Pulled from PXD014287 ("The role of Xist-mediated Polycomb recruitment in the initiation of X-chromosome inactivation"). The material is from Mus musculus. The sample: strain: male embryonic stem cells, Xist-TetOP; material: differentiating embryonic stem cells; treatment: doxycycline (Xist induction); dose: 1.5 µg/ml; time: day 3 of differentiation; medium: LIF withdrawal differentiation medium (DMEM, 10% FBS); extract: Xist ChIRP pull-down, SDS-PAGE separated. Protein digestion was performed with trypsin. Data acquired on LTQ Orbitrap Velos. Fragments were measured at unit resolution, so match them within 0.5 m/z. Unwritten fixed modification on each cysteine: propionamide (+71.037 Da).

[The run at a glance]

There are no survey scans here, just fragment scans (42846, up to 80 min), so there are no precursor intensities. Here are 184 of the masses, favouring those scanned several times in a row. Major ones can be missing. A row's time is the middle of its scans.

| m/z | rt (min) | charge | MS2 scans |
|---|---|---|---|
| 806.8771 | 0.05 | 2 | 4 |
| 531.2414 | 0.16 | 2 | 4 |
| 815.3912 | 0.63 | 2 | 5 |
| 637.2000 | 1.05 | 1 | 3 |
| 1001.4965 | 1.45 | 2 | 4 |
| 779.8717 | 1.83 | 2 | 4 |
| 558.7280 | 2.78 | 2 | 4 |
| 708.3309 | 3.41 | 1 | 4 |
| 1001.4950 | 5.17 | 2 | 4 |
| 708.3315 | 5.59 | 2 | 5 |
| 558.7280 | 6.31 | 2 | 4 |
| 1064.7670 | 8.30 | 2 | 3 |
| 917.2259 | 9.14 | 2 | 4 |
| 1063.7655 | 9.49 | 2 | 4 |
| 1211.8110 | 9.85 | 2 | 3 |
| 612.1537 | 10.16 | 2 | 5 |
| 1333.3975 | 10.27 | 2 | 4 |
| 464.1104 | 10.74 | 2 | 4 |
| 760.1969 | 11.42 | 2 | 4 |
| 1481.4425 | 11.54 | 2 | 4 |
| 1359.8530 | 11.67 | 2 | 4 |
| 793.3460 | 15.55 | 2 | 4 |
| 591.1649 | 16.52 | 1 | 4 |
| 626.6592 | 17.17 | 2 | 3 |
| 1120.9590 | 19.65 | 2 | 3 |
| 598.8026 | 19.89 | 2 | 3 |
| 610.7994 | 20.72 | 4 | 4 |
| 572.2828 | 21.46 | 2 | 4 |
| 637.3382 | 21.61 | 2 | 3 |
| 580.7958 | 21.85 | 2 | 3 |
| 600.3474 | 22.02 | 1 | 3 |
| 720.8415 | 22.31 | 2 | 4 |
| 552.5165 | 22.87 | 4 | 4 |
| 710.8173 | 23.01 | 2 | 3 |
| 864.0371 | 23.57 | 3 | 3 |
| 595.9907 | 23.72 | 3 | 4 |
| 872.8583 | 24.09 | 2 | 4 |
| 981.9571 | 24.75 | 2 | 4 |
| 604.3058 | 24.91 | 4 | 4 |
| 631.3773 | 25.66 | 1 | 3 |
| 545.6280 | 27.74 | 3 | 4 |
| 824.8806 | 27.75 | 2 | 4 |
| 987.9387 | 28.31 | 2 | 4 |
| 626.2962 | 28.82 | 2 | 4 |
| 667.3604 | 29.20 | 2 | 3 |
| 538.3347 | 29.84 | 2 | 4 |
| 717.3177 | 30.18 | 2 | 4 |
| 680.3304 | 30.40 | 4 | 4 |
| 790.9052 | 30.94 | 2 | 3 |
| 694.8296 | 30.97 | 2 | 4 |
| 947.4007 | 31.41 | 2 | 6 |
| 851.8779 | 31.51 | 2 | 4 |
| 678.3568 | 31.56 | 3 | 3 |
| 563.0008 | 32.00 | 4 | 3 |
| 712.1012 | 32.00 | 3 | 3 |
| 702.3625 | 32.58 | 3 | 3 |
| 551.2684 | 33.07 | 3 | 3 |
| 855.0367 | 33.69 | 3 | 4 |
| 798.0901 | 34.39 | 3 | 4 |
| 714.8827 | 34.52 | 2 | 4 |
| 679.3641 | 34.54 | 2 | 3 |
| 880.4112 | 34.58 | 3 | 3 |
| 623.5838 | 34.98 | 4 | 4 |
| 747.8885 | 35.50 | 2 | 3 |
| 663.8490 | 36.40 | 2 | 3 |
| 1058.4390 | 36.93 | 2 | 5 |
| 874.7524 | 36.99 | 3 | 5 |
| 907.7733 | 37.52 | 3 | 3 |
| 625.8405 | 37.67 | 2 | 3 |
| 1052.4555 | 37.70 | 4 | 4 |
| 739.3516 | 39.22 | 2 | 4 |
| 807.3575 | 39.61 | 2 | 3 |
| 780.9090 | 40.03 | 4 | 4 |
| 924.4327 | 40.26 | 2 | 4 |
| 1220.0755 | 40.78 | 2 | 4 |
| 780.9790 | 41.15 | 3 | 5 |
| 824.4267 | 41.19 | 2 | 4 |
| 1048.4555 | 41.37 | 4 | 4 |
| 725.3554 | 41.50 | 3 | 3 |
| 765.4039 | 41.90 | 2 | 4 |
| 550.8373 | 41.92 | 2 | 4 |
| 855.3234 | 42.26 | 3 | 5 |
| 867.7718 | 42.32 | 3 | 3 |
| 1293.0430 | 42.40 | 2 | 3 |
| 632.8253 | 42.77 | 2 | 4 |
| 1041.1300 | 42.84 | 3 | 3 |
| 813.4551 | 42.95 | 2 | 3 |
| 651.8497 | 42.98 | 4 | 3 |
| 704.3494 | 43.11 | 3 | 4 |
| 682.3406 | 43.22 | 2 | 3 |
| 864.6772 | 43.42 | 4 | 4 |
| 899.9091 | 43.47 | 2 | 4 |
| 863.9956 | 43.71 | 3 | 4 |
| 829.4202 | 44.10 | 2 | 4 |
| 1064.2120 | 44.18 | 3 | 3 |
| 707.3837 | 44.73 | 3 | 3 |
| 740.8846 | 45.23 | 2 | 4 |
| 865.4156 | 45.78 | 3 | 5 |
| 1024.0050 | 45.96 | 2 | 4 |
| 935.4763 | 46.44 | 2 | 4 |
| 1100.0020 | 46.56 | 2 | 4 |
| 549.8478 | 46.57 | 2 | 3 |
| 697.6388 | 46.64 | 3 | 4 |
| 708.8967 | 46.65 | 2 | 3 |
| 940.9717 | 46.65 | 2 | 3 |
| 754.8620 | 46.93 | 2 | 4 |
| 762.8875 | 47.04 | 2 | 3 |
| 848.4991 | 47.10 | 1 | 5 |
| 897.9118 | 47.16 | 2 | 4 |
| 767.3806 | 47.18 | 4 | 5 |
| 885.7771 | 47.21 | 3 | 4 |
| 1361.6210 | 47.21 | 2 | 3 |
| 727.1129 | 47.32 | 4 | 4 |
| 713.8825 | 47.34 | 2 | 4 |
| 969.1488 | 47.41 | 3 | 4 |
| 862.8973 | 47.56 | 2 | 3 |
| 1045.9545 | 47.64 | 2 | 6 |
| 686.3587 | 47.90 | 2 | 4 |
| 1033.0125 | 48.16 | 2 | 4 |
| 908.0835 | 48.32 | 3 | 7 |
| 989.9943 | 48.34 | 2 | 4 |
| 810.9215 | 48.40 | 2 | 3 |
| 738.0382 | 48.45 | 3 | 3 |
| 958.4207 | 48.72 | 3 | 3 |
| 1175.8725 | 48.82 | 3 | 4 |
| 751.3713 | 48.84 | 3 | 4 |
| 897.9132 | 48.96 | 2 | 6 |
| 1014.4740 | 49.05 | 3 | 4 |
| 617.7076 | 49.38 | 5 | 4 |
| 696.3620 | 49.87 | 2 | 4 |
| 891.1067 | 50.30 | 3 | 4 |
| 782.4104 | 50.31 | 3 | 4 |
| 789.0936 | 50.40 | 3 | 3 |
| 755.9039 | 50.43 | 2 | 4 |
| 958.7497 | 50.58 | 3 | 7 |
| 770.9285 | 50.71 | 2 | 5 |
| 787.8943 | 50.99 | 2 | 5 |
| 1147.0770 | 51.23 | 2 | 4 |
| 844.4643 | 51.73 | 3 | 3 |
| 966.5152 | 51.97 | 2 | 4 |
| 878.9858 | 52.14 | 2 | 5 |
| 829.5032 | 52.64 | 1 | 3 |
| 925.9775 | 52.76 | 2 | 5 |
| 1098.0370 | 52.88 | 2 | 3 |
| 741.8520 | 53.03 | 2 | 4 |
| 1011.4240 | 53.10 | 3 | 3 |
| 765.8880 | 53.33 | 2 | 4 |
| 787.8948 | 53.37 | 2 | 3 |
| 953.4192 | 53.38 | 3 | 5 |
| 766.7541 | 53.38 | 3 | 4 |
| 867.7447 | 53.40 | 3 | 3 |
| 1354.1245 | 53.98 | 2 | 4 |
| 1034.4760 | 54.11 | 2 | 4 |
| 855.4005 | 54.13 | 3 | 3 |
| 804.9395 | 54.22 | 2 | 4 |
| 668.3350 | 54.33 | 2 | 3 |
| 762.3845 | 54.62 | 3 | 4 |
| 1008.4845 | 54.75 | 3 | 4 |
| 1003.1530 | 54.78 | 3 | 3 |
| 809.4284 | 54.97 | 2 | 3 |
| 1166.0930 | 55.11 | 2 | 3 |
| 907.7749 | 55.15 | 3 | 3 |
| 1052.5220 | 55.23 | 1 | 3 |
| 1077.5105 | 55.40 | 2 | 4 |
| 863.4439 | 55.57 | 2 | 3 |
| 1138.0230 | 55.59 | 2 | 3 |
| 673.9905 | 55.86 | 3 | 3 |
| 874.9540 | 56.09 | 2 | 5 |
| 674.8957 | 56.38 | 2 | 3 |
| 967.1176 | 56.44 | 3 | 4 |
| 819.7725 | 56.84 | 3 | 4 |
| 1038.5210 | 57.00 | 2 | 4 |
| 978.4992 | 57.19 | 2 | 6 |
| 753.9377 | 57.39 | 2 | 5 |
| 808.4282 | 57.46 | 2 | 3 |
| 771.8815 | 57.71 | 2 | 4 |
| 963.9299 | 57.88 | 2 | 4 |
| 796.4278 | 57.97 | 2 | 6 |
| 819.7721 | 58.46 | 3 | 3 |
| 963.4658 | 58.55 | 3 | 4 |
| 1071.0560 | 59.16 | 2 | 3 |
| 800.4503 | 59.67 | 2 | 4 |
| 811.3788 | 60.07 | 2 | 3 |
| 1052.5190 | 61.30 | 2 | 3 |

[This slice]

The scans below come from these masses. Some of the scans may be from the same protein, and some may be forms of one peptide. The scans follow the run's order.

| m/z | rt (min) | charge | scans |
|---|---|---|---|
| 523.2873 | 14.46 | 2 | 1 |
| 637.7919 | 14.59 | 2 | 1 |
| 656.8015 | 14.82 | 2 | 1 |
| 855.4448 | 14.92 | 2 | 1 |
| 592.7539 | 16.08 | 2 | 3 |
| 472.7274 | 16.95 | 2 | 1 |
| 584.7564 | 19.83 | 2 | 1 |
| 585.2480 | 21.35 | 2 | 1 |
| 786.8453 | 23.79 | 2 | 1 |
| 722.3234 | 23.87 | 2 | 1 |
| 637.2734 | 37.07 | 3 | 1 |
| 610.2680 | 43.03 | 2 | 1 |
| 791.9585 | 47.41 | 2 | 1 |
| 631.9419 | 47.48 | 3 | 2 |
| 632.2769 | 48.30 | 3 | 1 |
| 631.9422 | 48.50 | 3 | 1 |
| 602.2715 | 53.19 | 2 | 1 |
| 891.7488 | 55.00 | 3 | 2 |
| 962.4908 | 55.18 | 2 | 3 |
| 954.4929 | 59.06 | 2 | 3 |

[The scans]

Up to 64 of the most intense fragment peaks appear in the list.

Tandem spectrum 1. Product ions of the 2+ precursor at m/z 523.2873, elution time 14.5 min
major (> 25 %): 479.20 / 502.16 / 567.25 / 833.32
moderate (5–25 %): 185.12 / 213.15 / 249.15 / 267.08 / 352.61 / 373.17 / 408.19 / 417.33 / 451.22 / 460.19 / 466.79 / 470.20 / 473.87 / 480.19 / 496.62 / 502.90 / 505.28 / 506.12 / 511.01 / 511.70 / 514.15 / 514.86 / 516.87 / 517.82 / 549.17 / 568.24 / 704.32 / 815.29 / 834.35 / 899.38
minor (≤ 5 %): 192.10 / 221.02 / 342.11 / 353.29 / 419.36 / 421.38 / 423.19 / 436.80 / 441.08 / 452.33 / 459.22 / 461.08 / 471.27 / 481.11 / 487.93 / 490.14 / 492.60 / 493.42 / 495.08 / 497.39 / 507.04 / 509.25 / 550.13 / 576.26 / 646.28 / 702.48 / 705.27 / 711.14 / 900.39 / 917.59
Fragment ions: {"373.17": "y3", "470.20": "y4", "567.25": "y5", "704.32": "y6", "352.61": "y6 2+", "833.32": "y7", "417.33": "y7 2+", "473.87": "y8 2+", "213.15": "b2", "342.11": "b3", "479.20": "b4", "576.26": "b5", "899.38": "b8", "549.17": "y5-H2O", "815.29": "y7-H2O", "408.19": "y7-H2O 2+", "185.12": "a2", "451.22": "a4", "471.27": "y4 13C", "480.19": "b4 13C", "550.13": "y5-H2O 13C", "568.24": "y5 13C", "705.27": "y6 13C", "834.35": "y7 13C", "900.39": "b8 13C"}
Best match: VIEHPPPEK
Reliability: high
Alternative assignments: none found
Source protein: Msx2-interacting protein (Spen, Q62504)

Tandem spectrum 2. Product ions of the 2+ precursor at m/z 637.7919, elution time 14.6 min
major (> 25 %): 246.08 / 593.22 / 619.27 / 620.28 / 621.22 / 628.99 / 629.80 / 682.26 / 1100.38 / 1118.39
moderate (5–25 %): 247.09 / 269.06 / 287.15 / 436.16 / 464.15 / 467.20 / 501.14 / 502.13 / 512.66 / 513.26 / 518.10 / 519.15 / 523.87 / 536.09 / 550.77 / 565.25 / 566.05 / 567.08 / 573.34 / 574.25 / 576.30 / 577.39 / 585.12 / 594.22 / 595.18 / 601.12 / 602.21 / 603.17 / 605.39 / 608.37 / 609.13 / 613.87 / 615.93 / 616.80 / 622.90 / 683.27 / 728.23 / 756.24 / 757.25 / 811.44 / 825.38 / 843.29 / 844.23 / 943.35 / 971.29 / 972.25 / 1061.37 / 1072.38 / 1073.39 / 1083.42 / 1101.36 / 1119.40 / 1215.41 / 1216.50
Fragment ions: {"519.15": "y4", "682.26": "y5", "1061.37": "y8", "1118.39": "y9", "464.15": "b4", "593.22": "b5", "756.24": "b6", "843.29": "b7", "971.29": "b8", "1100.38": "b9", "287.15": "y2-NH3", "501.14": "y4-H2O", "502.13": "y4-NH3", "825.38": "b7-H2O", "1083.42": "b9-NH3", "436.16": "a4", "565.25": "a5", "728.23": "a6", "943.35": "a8", "1072.38": "a9", "628.99": "p-H2O 2+", "594.22": "b5 13C", "683.27": "y5 13C", "757.25": "b6 13C", "844.23": "b7 13C", "972.25": "b8 13C", "1119.40": "y9 13C"}
Best match: RGSYEYSQER
Reliability: high
Alternative assignments: none found
Source protein: Msx2-interacting protein (Spen, Q62504)

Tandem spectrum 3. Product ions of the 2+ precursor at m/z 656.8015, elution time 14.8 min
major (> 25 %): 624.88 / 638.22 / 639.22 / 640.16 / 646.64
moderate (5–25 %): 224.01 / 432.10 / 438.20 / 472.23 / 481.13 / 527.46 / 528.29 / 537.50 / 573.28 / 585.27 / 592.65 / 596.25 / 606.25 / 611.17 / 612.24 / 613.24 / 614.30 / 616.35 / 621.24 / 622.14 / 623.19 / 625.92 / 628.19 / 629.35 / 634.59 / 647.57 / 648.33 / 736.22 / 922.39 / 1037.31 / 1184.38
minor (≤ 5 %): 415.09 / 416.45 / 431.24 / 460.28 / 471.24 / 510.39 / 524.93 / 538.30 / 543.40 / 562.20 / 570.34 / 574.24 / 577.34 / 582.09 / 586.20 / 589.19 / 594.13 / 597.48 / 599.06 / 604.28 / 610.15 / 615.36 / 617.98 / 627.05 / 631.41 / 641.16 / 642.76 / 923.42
Fragment ions: {"460.28": "y4", "573.28": "y5", "736.22": "y6", "922.39": "y8", "1037.31": "y9", "1184.38": "y10", "592.65": "y10 2+", "577.34": "b5", "431.24": "b4-NH3", "923.42": "y8 13C"}
Best match: KM[+15.9949]DGEYLGNNR
Reliability: fairly high
Alternative assignments: none found
Source protein: Msx2-interacting protein (Spen, Q62504)

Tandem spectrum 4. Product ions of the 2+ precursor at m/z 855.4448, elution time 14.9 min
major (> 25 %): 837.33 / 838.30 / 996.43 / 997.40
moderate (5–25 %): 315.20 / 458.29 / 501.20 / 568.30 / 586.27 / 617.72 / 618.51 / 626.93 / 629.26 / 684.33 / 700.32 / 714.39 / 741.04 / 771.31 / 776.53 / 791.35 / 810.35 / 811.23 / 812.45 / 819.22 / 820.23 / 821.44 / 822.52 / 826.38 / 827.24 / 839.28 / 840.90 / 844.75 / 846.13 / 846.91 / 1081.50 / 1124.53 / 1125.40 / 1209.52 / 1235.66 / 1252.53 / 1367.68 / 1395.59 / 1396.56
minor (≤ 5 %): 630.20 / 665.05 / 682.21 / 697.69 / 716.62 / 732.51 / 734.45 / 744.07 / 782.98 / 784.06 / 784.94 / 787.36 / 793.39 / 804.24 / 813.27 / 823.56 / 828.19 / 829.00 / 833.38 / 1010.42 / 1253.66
Fragment ions: {"315.20": "y3", "501.20": "y5", "629.26": "y6", "700.32": "y7", "771.31": "y8", "996.43": "y10", "1124.53": "y11", "1252.53": "y12", "626.93": "y12 2+", "684.33": "y13 2+", "741.04": "y14 2+", "776.53": "y15 2+", "820.23": "y16 2+", "458.29": "b5", "586.27": "b6", "714.39": "b7", "1010.42": "b10", "1081.50": "b11", "1209.52": "b12", "1395.59": "b14", "682.21": "y7-H2O", "1235.66": "y12-NH3", "568.30": "b6-H2O", "793.39": "b8-H2O", "997.40": "y10 13C", "1125.40": "y11 13C", "1253.66": "y12 13C", "1396.56": "b14 13C"}
Best match: ASALDQKPQAAQGEPAK
Reliability: high
Alternative assignments: none found
Source protein: Msx2-interacting protein (Spen, Q62504)

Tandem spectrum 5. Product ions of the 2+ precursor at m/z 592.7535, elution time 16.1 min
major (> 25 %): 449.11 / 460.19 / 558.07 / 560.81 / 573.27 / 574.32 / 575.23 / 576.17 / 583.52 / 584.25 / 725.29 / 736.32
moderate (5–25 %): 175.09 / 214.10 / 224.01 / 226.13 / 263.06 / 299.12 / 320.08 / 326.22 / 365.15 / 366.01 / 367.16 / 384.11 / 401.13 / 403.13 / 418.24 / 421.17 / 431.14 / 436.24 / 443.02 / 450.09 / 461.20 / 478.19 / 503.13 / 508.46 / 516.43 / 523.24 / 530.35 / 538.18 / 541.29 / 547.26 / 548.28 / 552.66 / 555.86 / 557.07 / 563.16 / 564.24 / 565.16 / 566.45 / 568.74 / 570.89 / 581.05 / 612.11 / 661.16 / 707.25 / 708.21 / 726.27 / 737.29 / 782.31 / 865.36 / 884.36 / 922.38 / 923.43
Relative to scan 3, this peptide measures about 128.10 Da lighter. The peaks in common include that scan's y4, y5, y6 and y8. Shifted by that mass: scan 3's b5 to 449.11 (b4 here).
Fragment ions: {"175.09": "y1", "403.13": "y3", "460.19": "y4", "573.27": "y5", "736.32": "y6", "865.36": "y7", "922.38": "y8", "263.06": "b2", "320.08": "b3", "449.11": "b4", "612.11": "b5", "725.29": "b6", "782.31": "b7", "431.14": "b4-H2O", "707.25": "b6-H2O", "421.17": "a4", "583.52": "p-H2O 2+", "450.09": "b4 13C", "461.20": "y4 13C", "708.21": "b6-H2O 13C", "726.27": "b6 13C", "737.29": "y6 13C", "923.43": "y8 13C"}
Best match: M[+15.9949]DGEYLGNNR
Reliability: high
Alternative assignments: none found
Source protein: Msx2-interacting protein (Spen, Q62504)

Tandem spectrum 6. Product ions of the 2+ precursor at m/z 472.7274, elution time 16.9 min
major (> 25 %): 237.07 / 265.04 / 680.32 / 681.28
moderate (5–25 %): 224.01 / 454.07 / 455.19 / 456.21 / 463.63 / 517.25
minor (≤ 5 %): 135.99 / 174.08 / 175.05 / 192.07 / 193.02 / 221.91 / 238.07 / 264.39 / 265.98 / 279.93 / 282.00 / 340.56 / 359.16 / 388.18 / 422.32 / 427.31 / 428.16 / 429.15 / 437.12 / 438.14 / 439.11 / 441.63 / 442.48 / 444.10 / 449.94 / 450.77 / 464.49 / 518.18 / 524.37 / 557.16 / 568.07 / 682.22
Fragment ions: {"175.05": "y1", "388.18": "y3", "517.25": "y4", "680.32": "y5", "340.56": "y5 2+", "422.32": "y6 2+", "265.04": "b2", "428.16": "b3", "557.16": "b4", "237.07": "a2", "463.63": "p-H2O 2+", "429.15": "b3 13C", "518.18": "y4 13C", "681.28": "y5 13C"}
Best match: TYYENVR
Reliability: high
Alternative assignments: none found
Source protein: Msx2-interacting protein (Spen, Q62504)

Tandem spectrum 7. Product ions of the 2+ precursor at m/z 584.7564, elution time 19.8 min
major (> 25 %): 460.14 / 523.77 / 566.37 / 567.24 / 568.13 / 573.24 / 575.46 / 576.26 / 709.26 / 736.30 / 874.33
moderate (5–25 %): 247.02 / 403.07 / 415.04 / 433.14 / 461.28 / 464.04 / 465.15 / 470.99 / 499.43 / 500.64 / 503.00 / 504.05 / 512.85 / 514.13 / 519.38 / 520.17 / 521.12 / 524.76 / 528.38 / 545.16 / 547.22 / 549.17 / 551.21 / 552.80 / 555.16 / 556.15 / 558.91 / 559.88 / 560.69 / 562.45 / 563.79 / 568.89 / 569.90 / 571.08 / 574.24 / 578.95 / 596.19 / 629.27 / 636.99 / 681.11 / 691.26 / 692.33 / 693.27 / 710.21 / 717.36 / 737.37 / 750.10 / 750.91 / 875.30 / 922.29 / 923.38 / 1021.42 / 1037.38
Compared with scan 5, this peptide measures about 15.99 Da lighter. The peaks in common include that scan's y3, y4, y5, y6 and y8. Shifted by that mass: that scan's b2 to 247.02, b5 to 596.19, b6 to 709.26.
Fragment ions: {"403.07": "y3", "460.14": "y4", "573.24": "y5", "736.30": "y6", "922.29": "y8", "1037.38": "y9", "519.38": "y9 2+", "247.02": "b2", "596.19": "b5", "709.26": "b6", "555.16": "y5-H2O", "415.04": "b4-H2O", "691.26": "b6-H2O", "433.14": "b4 or y7 2+", "575.46": "p-H2O 2+", "461.28": "y4 13C", "574.24": "y5 13C", "710.21": "b6 13C", "737.37": "y6 13C", "923.38": "y8 13C"}
Best match: MDGEYLGNNR
Reliability: high
Alternative assignments: none found
Source protein: Msx2-interacting protein (Spen, Q62504)

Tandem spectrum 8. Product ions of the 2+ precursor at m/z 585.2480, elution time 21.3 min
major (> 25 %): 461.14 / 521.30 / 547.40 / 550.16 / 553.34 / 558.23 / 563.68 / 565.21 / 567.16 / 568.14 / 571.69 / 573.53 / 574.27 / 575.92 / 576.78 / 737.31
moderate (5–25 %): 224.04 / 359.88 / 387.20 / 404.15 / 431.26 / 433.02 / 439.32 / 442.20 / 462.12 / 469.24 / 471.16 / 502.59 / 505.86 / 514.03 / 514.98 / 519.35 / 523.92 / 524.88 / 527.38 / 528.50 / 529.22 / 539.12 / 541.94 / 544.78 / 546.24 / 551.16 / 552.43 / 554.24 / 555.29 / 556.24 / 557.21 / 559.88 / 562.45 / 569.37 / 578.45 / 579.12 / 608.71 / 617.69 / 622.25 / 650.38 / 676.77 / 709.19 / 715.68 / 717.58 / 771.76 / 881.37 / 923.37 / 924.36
Fragment ions: {"404.15": "y3", "461.14": "y4", "574.27": "y5", "737.31": "y6", "923.37": "y8", "433.02": "b4", "709.19": "b6", "881.37": "b8", "575.92": "p-H2O 2+", "462.12": "y4 13C"}
Best match: MDGEYLGN[+0.9840]NR
Reliability: medium
Alternative assignments: MDGEYLGNN[+0.9840]R, very low
Source protein: Msx2-interacting protein (Spen, Q62504)

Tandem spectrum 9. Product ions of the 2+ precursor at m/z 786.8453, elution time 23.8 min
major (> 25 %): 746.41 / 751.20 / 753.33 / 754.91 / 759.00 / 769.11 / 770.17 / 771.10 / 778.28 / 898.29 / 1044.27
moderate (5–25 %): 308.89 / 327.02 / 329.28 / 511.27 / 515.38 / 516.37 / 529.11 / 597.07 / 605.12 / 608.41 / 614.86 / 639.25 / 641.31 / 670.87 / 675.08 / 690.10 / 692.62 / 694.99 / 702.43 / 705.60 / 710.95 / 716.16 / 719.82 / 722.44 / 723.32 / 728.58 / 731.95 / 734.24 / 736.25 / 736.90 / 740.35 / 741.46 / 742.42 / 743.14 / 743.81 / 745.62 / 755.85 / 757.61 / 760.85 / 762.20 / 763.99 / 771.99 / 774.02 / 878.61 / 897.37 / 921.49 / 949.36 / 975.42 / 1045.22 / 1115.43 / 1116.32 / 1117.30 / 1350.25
Fragment ions: {"597.07": "y4", "734.24": "y5", "897.37": "y6", "1044.27": "y7", "1115.43": "y8", "614.86": "y9 2+", "722.44": "y11 2+", "529.11": "b5", "716.16": "y5-H2O", "327.02": "b3-H2O", "511.27": "b5-H2O", "1045.22": "y7 13C"}
Best match: ESQLAFYHCM[+15.9949]EK
Reliability: fairly high
Alternative assignments: none found
Source protein: Msx2-interacting protein (Spen, Q62504)

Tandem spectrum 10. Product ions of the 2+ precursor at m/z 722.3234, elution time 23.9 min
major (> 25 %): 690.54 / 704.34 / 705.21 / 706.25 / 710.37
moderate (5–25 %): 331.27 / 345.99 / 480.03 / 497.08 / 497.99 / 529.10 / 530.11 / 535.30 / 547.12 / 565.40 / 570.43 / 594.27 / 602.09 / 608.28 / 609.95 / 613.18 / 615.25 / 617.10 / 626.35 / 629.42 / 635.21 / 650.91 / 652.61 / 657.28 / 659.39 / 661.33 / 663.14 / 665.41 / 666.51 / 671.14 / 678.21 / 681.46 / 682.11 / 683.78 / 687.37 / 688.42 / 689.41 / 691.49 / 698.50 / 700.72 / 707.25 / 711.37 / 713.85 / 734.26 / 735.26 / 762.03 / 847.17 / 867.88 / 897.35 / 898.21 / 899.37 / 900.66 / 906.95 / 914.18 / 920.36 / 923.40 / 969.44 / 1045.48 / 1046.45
Fragment ions: -
Best match: unassigned

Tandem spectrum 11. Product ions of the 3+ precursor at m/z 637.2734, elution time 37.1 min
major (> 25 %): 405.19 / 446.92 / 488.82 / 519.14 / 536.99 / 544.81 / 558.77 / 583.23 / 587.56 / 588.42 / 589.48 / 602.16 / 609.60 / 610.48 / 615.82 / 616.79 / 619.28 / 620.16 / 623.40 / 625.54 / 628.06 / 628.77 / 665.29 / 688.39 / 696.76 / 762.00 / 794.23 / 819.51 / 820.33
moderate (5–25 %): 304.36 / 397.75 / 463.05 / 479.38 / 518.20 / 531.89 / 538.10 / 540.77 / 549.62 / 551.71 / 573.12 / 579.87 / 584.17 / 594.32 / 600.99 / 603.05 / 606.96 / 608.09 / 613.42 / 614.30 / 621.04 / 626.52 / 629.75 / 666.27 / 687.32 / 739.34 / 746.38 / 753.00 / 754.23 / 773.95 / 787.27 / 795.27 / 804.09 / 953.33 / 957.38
Fragment ions: {"405.19": "y3", "518.20": "y4", "665.29": "y5", "794.23": "y6", "957.38": "y7", "479.38": "y7 2+", "762.00": "y11 2+", "819.51": "y12 2+", "589.48": "y13 3+", "953.33": "b8", "558.77": "b9 2+", "623.40": "b10 2+", "696.76": "b11 2+", "804.09": "b13 2+", "666.27": "y5 13C", "795.27": "y6 13C"}
Best match: SGQDM[+15.9949]RDFYEM[+15.9949]LTER
Reliability: high
Alternative assignments: none found
Source protein: Msx2-interacting protein (Spen, Q62504)

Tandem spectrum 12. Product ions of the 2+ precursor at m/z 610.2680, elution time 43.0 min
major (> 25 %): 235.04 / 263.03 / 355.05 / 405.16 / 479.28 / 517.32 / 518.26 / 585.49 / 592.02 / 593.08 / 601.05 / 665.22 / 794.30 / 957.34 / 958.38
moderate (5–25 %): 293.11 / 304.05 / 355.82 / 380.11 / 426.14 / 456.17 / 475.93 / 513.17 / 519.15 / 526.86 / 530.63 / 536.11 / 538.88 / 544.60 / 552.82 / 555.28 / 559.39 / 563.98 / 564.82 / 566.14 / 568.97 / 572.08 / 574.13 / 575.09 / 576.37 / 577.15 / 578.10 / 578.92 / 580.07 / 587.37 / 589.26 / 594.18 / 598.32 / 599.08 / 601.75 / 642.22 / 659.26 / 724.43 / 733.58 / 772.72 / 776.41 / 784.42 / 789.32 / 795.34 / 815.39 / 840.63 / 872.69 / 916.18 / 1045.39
Against scan 11, the neutral mass is about 690.28 Da lighter. Shared peaks include scan 11's y3, y4, y5, y6, y7 and y7 2+. Moved by the same mass: that scan's b8 to 263.03 (b2 here).
Fragment ions: {"304.05": "y2", "405.16": "y3", "518.26": "y4", "665.22": "y5", "794.30": "y6", "957.34": "y7", "479.28": "y7 2+", "552.82": "y8 2+", "263.03": "b2", "426.14": "b3", "555.28": "b4", "815.39": "b6", "1045.39": "b8", "235.04": "a2", "601.05": "p-H2O 2+", "795.34": "y6 13C", "958.38": "y7 13C"}
Best match: DFYEM[+15.9949]LTER
Reliability: high
Alternative assignments: none found
Source protein: Msx2-interacting protein (Spen, Q62504)

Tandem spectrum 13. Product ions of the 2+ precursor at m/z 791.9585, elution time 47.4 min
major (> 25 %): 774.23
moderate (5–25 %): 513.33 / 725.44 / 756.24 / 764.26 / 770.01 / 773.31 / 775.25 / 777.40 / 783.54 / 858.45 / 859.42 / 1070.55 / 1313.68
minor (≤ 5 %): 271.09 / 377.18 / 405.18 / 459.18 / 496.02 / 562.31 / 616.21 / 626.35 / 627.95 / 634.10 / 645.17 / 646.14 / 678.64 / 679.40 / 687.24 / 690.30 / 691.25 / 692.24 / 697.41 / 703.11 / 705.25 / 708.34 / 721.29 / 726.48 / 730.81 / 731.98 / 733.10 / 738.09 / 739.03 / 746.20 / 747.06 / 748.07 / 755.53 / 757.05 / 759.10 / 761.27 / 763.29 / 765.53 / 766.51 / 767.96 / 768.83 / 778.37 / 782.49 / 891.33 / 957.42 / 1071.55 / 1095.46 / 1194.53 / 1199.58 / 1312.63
Fragment ions: {"761.27": "y6", "858.45": "y7", "957.42": "y8", "1070.55": "y9", "1199.58": "y10", "1312.63": "y11", "271.09": "b2", "513.33": "b4", "626.35": "b5", "725.44": "b6", "1095.46": "b9", "1194.53": "b10", "708.34": "b6-NH3", "697.41": "a6", "726.48": "b6 13C", "859.42": "y7 13C", "1071.55": "y9 13C"}
Best match: NRLELVPCVVLTR
Reliability: high
Alternative assignments: none found
Source protein: Msx2-interacting protein (Spen, Q62504)

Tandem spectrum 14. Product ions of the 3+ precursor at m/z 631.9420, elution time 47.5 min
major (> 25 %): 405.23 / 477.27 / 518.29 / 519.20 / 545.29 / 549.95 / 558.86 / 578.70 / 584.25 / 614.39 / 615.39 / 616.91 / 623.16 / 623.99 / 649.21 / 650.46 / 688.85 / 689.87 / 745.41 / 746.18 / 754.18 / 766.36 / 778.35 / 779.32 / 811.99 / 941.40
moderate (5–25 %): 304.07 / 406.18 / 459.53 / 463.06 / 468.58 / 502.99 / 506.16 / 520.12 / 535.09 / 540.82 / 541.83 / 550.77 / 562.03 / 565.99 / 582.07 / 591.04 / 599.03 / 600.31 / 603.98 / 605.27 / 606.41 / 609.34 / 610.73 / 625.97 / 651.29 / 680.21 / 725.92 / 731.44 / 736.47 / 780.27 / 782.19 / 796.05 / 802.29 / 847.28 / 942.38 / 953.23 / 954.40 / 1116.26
Compared with scan 11, this peptide measures about 15.99 Da lighter. Recurring here: scan 11's b9 2+, b10 2+, y3 and y4. Moved by the same mass, divided by the ion's charge: scan 11's b11 2+ to 688.85, b13 2+ to 796.05, y5 to 649.21, y6 to 778.35, y7 to 941.40.
Fragment ions: {"304.07": "y2", "405.23": "y3", "518.29": "y4", "649.21": "y5", "778.35": "y6", "941.40": "y7", "584.25": "y13 3+", "535.09": "b5", "477.27": "b8 2+", "558.86": "b9 2+", "623.16": "b10 2+", "688.85": "b11 2+", "745.41": "b12 2+", "796.05": "b13 2+", "614.39": "b10-H2O 2+", "736.47": "b12-H2O 2+", "625.97": "p-H2O 3+", "406.18": "y3 13C", "519.20": "y4 13C", "779.32": "y6 13C"}
Best match: SGQDM[+15.9949]RDFYEMLTER
Reliability: high
Alternative assignments: none found
Source protein: Msx2-interacting protein (Spen, Q62504)

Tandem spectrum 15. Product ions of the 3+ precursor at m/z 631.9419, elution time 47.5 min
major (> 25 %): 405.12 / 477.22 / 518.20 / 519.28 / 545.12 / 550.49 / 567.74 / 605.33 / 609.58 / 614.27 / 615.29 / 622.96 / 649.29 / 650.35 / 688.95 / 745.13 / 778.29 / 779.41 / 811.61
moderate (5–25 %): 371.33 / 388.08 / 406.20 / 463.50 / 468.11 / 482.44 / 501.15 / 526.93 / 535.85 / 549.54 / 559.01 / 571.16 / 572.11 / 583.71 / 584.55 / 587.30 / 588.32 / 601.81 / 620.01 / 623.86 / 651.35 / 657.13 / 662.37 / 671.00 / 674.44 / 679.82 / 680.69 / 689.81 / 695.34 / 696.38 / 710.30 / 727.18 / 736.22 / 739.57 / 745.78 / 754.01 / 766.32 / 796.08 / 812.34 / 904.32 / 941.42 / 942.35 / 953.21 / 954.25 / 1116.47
Same precursor as scan 14 and at about the same time. Shared peaks include scan 14's b10 2+, b11 2+, b12 2+, y3, y4, y5, y6 and y7.
Fragment ions: {"405.12": "y3", "518.20": "y4", "649.29": "y5", "778.29": "y6", "941.42": "y7", "545.12": "y8 2+", "754.01": "y11 2+", "811.61": "y12 2+", "904.32": "y14 2+", "388.08": "b4", "953.21": "b8", "477.22": "b8 2+", "622.96": "b10 2+", "688.95": "b11 2+", "745.13": "b12 2+", "501.15": "y4-NH3", "614.27": "b10-H2O 2+", "406.20": "y3 13C", "519.28": "y4 13C", "779.41": "y6 13C", "942.35": "y7 13C", "954.25": "b8 13C"}
Best match: SGQDM[+15.9949]RDFYEMLTER
Reliability: high
Alternative assignments: none found
Source protein: Msx2-interacting protein (Spen, Q62504)

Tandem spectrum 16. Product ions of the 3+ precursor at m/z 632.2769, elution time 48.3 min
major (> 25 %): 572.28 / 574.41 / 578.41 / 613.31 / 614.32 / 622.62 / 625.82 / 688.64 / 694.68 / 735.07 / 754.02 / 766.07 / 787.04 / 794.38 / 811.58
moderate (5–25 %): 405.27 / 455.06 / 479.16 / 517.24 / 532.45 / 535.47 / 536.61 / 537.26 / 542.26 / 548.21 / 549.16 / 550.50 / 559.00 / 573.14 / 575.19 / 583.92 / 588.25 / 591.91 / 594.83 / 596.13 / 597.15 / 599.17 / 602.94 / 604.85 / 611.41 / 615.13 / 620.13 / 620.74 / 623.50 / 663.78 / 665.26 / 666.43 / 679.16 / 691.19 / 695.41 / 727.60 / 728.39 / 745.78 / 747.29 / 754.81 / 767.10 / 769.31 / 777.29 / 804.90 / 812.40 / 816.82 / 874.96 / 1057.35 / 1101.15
Fragment ions: {"405.27": "y3", "665.26": "y5", "794.38": "y6", "479.16": "y7 2+", "754.02": "y11 2+", "811.58": "y12 2+", "688.64": "y10 2+ or b11 2+"}
Best match: SGQDMRDFYEM[+15.9949]LTER isolated at M+1
Reliability: high
Alternative assignments: none found
Source protein: Msx2-interacting protein (Spen, Q62504)

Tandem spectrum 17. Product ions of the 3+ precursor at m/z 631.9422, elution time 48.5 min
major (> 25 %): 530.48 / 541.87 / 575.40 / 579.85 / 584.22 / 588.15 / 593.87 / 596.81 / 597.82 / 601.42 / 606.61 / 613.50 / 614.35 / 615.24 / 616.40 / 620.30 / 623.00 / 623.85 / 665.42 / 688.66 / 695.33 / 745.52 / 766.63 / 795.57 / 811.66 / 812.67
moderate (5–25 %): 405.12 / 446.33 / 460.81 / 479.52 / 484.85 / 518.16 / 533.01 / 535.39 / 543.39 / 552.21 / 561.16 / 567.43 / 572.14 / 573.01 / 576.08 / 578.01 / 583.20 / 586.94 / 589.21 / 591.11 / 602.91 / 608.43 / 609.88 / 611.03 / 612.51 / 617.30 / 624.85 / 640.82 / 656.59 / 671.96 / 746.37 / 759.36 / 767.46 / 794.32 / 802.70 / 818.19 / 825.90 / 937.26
The same precursor as scan 14. A modification may sit on another residue here, which would move the fragments between the two sites. Recurring here: that scan's y3, y4 and y13 3+.
Fragment ions: {"405.12": "y3", "518.16": "y4", "665.42": "y5", "794.32": "y6", "479.52": "y7 2+", "811.66": "y12 2+", "584.22": "y13 3+", "937.26": "b8", "688.66": "y10 2+ or b11 2+"}
Best match: SGQDMRDFYEM[+15.9949]LTER
Reliability: high
Alternative assignments: none found
Source protein: Msx2-interacting protein (Spen, Q62504)

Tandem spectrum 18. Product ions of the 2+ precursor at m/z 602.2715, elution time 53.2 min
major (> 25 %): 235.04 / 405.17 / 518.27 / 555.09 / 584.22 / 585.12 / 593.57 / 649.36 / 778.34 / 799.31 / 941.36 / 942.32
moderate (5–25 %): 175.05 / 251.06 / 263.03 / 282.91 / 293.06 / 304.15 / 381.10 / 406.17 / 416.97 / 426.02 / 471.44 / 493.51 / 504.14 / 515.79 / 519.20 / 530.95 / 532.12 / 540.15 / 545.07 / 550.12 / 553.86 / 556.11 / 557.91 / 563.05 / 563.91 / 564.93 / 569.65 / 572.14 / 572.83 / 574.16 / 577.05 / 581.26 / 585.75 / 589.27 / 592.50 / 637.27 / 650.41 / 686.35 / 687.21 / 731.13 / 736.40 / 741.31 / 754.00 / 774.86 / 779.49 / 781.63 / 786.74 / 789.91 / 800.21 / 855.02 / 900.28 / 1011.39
Against scan 12, this peptide measures about 15.99 Da lighter. The peaks in common include scan 12's b2, b3, b4, y2, y3 and y4. Moved by the same mass, divided by the ion's charge: scan 12's b6 to 799.31, y5 to 649.36, y6 to 778.34, y7 to 941.36, y7 2+ to 471.44.
Fragment ions: {"175.05": "y1", "304.15": "y2", "405.17": "y3", "518.27": "y4", "649.36": "y5", "778.34": "y6", "941.36": "y7", "471.44": "y7 2+", "263.03": "b2", "426.02": "b3", "555.09": "b4", "686.35": "b5", "799.31": "b6", "900.28": "b7", "1011.39": "b8-H2O", "235.04": "a2", "593.57": "p-H2O 2+", "406.17": "y3 13C", "519.20": "y4 13C", "556.11": "b4 13C", "650.41": "y5 13C", "779.49": "y6 13C", "800.21": "b6 13C", "942.32": "y7 13C"}
Best match: DFYEMLTER
Reliability: high
Alternative assignments: none found
Source protein: Msx2-interacting protein (Spen, Q62504)

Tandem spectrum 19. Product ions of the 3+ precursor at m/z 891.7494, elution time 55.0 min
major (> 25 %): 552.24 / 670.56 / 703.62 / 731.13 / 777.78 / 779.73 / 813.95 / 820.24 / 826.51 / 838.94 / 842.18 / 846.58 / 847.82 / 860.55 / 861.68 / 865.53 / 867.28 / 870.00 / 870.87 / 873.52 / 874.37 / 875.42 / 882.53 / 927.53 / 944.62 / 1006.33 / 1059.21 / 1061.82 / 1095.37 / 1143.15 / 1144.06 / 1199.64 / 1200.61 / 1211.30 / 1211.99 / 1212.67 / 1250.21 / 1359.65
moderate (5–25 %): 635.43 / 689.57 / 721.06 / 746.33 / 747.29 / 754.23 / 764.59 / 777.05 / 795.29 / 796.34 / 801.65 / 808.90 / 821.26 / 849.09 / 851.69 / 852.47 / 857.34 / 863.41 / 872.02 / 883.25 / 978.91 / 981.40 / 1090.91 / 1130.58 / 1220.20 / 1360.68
Fragment ions: {"552.24": "y4", "795.29": "y6", "882.53": "y7", "981.40": "y8", "1095.37": "y9", "635.43": "y11 2+", "777.78": "y14 2+", "927.53": "y16 2+", "1220.20": "y21 2+", "721.06": "b6", "820.24": "b7", "1006.33": "b8", "746.33": "b13 2+", "1061.82": "b19 2+", "1143.15": "b20 2+", "1199.64": "b21 2+", "1250.21": "b22 2+", "821.26": "b7 13C"}
Best match: SM[+15.9949]PTNCVWLDGLSSNVSDQYLTR
Reliability: high
Alternative assignments: none found
Source protein: Msx2-interacting protein (Spen, Q62504)

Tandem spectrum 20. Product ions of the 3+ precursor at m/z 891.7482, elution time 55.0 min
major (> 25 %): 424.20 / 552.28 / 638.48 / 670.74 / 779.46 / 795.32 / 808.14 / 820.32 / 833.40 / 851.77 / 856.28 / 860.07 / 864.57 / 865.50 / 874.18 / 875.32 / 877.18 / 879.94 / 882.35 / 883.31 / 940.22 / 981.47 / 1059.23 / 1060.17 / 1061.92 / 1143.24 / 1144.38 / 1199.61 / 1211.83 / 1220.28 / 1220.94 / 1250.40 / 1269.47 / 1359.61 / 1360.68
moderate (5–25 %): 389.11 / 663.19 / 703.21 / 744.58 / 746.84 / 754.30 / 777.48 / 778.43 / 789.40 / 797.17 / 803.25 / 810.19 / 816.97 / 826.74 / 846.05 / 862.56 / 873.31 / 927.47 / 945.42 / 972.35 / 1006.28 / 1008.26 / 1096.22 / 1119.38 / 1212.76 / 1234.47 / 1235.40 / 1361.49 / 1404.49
Same precursor as scan 19 and at about the same time. Recurring here: that scan's b20 2+, b21 2+, y4, y6, y7, y8, y16 2+ and y21 2+.
Fragment ions: {"389.11": "y3", "552.28": "y4", "795.32": "y6", "882.35": "y7", "981.47": "y8", "1269.47": "y11", "927.47": "y16 2+", "1220.28": "y21 2+", "820.32": "b7", "1006.28": "b8", "1119.38": "b9", "1234.47": "b10", "1404.49": "b12", "940.22": "b17 2+", "1061.92": "b19 2+", "1143.24": "b20 2+", "1199.61": "b21 2+", "803.25": "b7-NH3", "703.21": "b6-H2O or b12 2+", "1235.40": "b10 13C"}
Best match: SM[+15.9949]PTNCVWLDGLSSNVSDQYLTR
Reliability: high
Alternative assignments: none found
Source protein: Msx2-interacting protein (Spen, Q62504)

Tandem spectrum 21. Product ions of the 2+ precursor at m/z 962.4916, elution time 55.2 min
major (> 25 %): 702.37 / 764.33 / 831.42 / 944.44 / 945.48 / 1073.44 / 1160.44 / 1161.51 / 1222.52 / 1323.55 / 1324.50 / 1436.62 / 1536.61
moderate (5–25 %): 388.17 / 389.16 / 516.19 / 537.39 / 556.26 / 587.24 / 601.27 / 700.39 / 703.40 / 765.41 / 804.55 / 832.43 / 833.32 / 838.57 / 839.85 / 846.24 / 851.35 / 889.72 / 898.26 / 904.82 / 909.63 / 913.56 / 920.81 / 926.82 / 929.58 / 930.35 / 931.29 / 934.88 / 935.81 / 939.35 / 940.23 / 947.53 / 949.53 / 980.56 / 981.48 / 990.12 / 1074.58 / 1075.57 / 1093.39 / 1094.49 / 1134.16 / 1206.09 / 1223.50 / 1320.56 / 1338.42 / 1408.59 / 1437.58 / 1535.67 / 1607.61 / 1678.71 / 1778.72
Fragment ions: {"388.17": "y4", "516.19": "y5", "587.24": "y6", "702.37": "y7", "831.42": "y8", "944.44": "y9", "1073.44": "y10", "537.39": "y10 2+", "1160.44": "y11", "1323.55": "y12", "1436.62": "y13", "1535.67": "y14", "601.27": "b6", "764.33": "b7", "851.35": "b8", "1093.39": "b10", "1222.52": "b11", "1408.59": "b13", "1536.61": "b14", "1607.61": "b15", "1678.71": "b16", "703.40": "y7 13C", "765.41": "b7 13C", "832.43": "y8 13C", "945.48": "y9 13C", "1074.58": "y10 13C", "1094.49": "b10 13C", "1161.51": "y11 13C", "1223.50": "b11 13C", "1324.50": "y12 13C", "1437.58": "y13 13C"}
Best match: GM[+15.9949]ALVLYSEIEDAQAAVK
Reliability: high
Alternative assignments: none found
Source protein: Msx2-interacting protein (Spen, Q62504)

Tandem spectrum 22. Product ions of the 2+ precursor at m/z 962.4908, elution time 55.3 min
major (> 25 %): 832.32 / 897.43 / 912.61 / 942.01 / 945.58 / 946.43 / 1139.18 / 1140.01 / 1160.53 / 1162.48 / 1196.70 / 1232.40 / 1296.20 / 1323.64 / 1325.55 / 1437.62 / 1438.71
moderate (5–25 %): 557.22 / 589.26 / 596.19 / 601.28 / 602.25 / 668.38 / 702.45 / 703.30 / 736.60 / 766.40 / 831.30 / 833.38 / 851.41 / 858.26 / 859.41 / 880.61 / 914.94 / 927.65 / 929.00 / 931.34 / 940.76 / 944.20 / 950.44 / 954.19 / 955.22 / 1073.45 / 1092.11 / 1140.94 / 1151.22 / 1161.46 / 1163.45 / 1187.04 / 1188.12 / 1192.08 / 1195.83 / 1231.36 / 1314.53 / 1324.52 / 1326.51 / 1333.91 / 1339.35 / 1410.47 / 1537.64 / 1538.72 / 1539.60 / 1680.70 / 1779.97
Same precursor as scan 21 and at about the same time. The peaks in common include scan 21's b6, b8, y7, y8, y10, y11 and y12.
Fragment ions: {"702.45": "y7", "831.30": "y8", "1073.45": "y10", "1160.53": "y11", "1323.64": "y12", "601.28": "b6", "851.41": "b8", "703.30": "y7 13C", "1161.46": "y11 13C", "1324.52": "y12 13C"}
Best match: GM[+15.9949]ALVLYSEIEDAQAAVK
Reliability: fairly high
Alternative assignments: none found
Source protein: Msx2-interacting protein (Spen, Q62504)

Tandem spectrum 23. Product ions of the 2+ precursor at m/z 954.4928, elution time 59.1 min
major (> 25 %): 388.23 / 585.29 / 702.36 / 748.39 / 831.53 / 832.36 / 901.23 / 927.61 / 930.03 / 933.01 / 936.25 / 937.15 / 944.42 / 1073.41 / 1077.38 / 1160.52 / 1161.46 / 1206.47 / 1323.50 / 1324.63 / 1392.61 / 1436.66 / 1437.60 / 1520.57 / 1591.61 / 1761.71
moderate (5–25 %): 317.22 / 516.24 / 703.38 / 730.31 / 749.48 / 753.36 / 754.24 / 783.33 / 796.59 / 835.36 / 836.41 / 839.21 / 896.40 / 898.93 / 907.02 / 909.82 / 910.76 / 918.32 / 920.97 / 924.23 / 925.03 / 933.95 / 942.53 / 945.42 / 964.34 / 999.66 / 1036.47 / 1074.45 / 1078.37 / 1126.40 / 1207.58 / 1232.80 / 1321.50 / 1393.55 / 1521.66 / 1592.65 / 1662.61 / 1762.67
Against scan 22, this peptide measures about 16.00 Da lighter. Shared peaks include that scan's y7, y8, y10, y11 and y12. Shifted by that mass: that scan's b6 to 585.29, b8 to 835.36.
Fragment ions: {"317.22": "y3", "388.23": "y4", "516.24": "y5", "702.36": "y7", "831.53": "y8", "944.42": "y9", "1073.41": "y10", "1160.52": "y11", "1323.50": "y12", "1436.66": "y13", "585.29": "b6", "748.39": "b7", "835.36": "b8", "964.34": "b9", "1077.38": "b10", "1206.47": "b11", "1321.50": "b12", "1392.61": "b13", "1520.57": "b14", "1591.61": "b15", "1662.61": "b16", "1761.71": "b17", "730.31": "b7-H2O", "703.38": "y7 13C", "749.48": "b7 13C", "832.36": "y8 13C", "1074.45": "y10 13C", "1078.37": "b10 13C", "1161.46": "y11 13C", "1207.58": "b11 13C", "1324.63": "y12 13C", "1393.55": "b13 13C", "1437.60": "y13 13C", "1521.66": "b14 13C", "1592.65": "b15 13C", "1762.67": "b17 13C"}
Best match: GMALVLYSEIEDAQAAVK
Reliability: high
Alternative assignments: none found
Source protein: Msx2-interacting protein (Spen, Q62504)

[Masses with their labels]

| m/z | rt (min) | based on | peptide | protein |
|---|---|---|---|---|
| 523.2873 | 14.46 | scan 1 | VIEHPPPEK | Spen |
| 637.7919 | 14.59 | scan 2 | RGSYEYSQER | Spen |
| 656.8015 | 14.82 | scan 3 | KM[+15.9949]DGEYLGNNR | Spen |
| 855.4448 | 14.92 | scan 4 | ASALDQKPQAAQGEPAK | Spen |
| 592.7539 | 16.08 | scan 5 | M[+15.9949]DGEYLGNNR | Spen |
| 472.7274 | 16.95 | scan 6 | TYYENVR | Spen |
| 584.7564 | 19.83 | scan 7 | MDGEYLGNNR | Spen |
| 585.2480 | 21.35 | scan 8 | MDGEYLGN[+0.9840]NR (site uncertain) | Spen |
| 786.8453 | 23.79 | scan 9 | ESQLAFYHCM[+15.9949]EK | Spen |
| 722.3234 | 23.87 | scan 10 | no label | - |
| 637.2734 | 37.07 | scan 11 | SGQDM[+15.9949]RDFYEM[+15.9949]LTER | Spen |
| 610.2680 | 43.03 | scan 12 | DFYEM[+15.9949]LTER | Spen |
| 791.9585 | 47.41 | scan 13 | NRLELVPCVVLTR | Spen |
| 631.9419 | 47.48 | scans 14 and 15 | SGQDM[+15.9949]RDFYEMLTER | Spen |
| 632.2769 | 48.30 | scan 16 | SGQDMRDFYEM[+15.9949]LTER isolated at M+1 | Spen |
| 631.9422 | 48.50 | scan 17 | SGQDMRDFYEM[+15.9949]LTER | Spen |
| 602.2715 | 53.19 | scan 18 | DFYEMLTER | Spen |
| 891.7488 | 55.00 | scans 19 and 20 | SM[+15.9949]PTNCVWLDGLSSNVSDQYLTR | Spen |
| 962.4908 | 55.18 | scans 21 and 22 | GM[+15.9949]ALVLYSEIEDAQAAVK | Spen |
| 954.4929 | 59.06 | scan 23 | GMALVLYSEIEDAQAAVK | Spen |

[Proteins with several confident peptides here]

- Scans 1, 2, 3, 4, 5, 6, 7, 8, 9, 11, 12, 13, 14, 15, 16, 17, 18, 19, 20, 21, 22 and 23: 12 peptides of Msx2-interacting protein (Spen, Q62504). These scans cover residues 496-506, 514-536, 554-571, 591-617, 645-661, 892-904, 912-920 and 932-948 of its 3644 residues.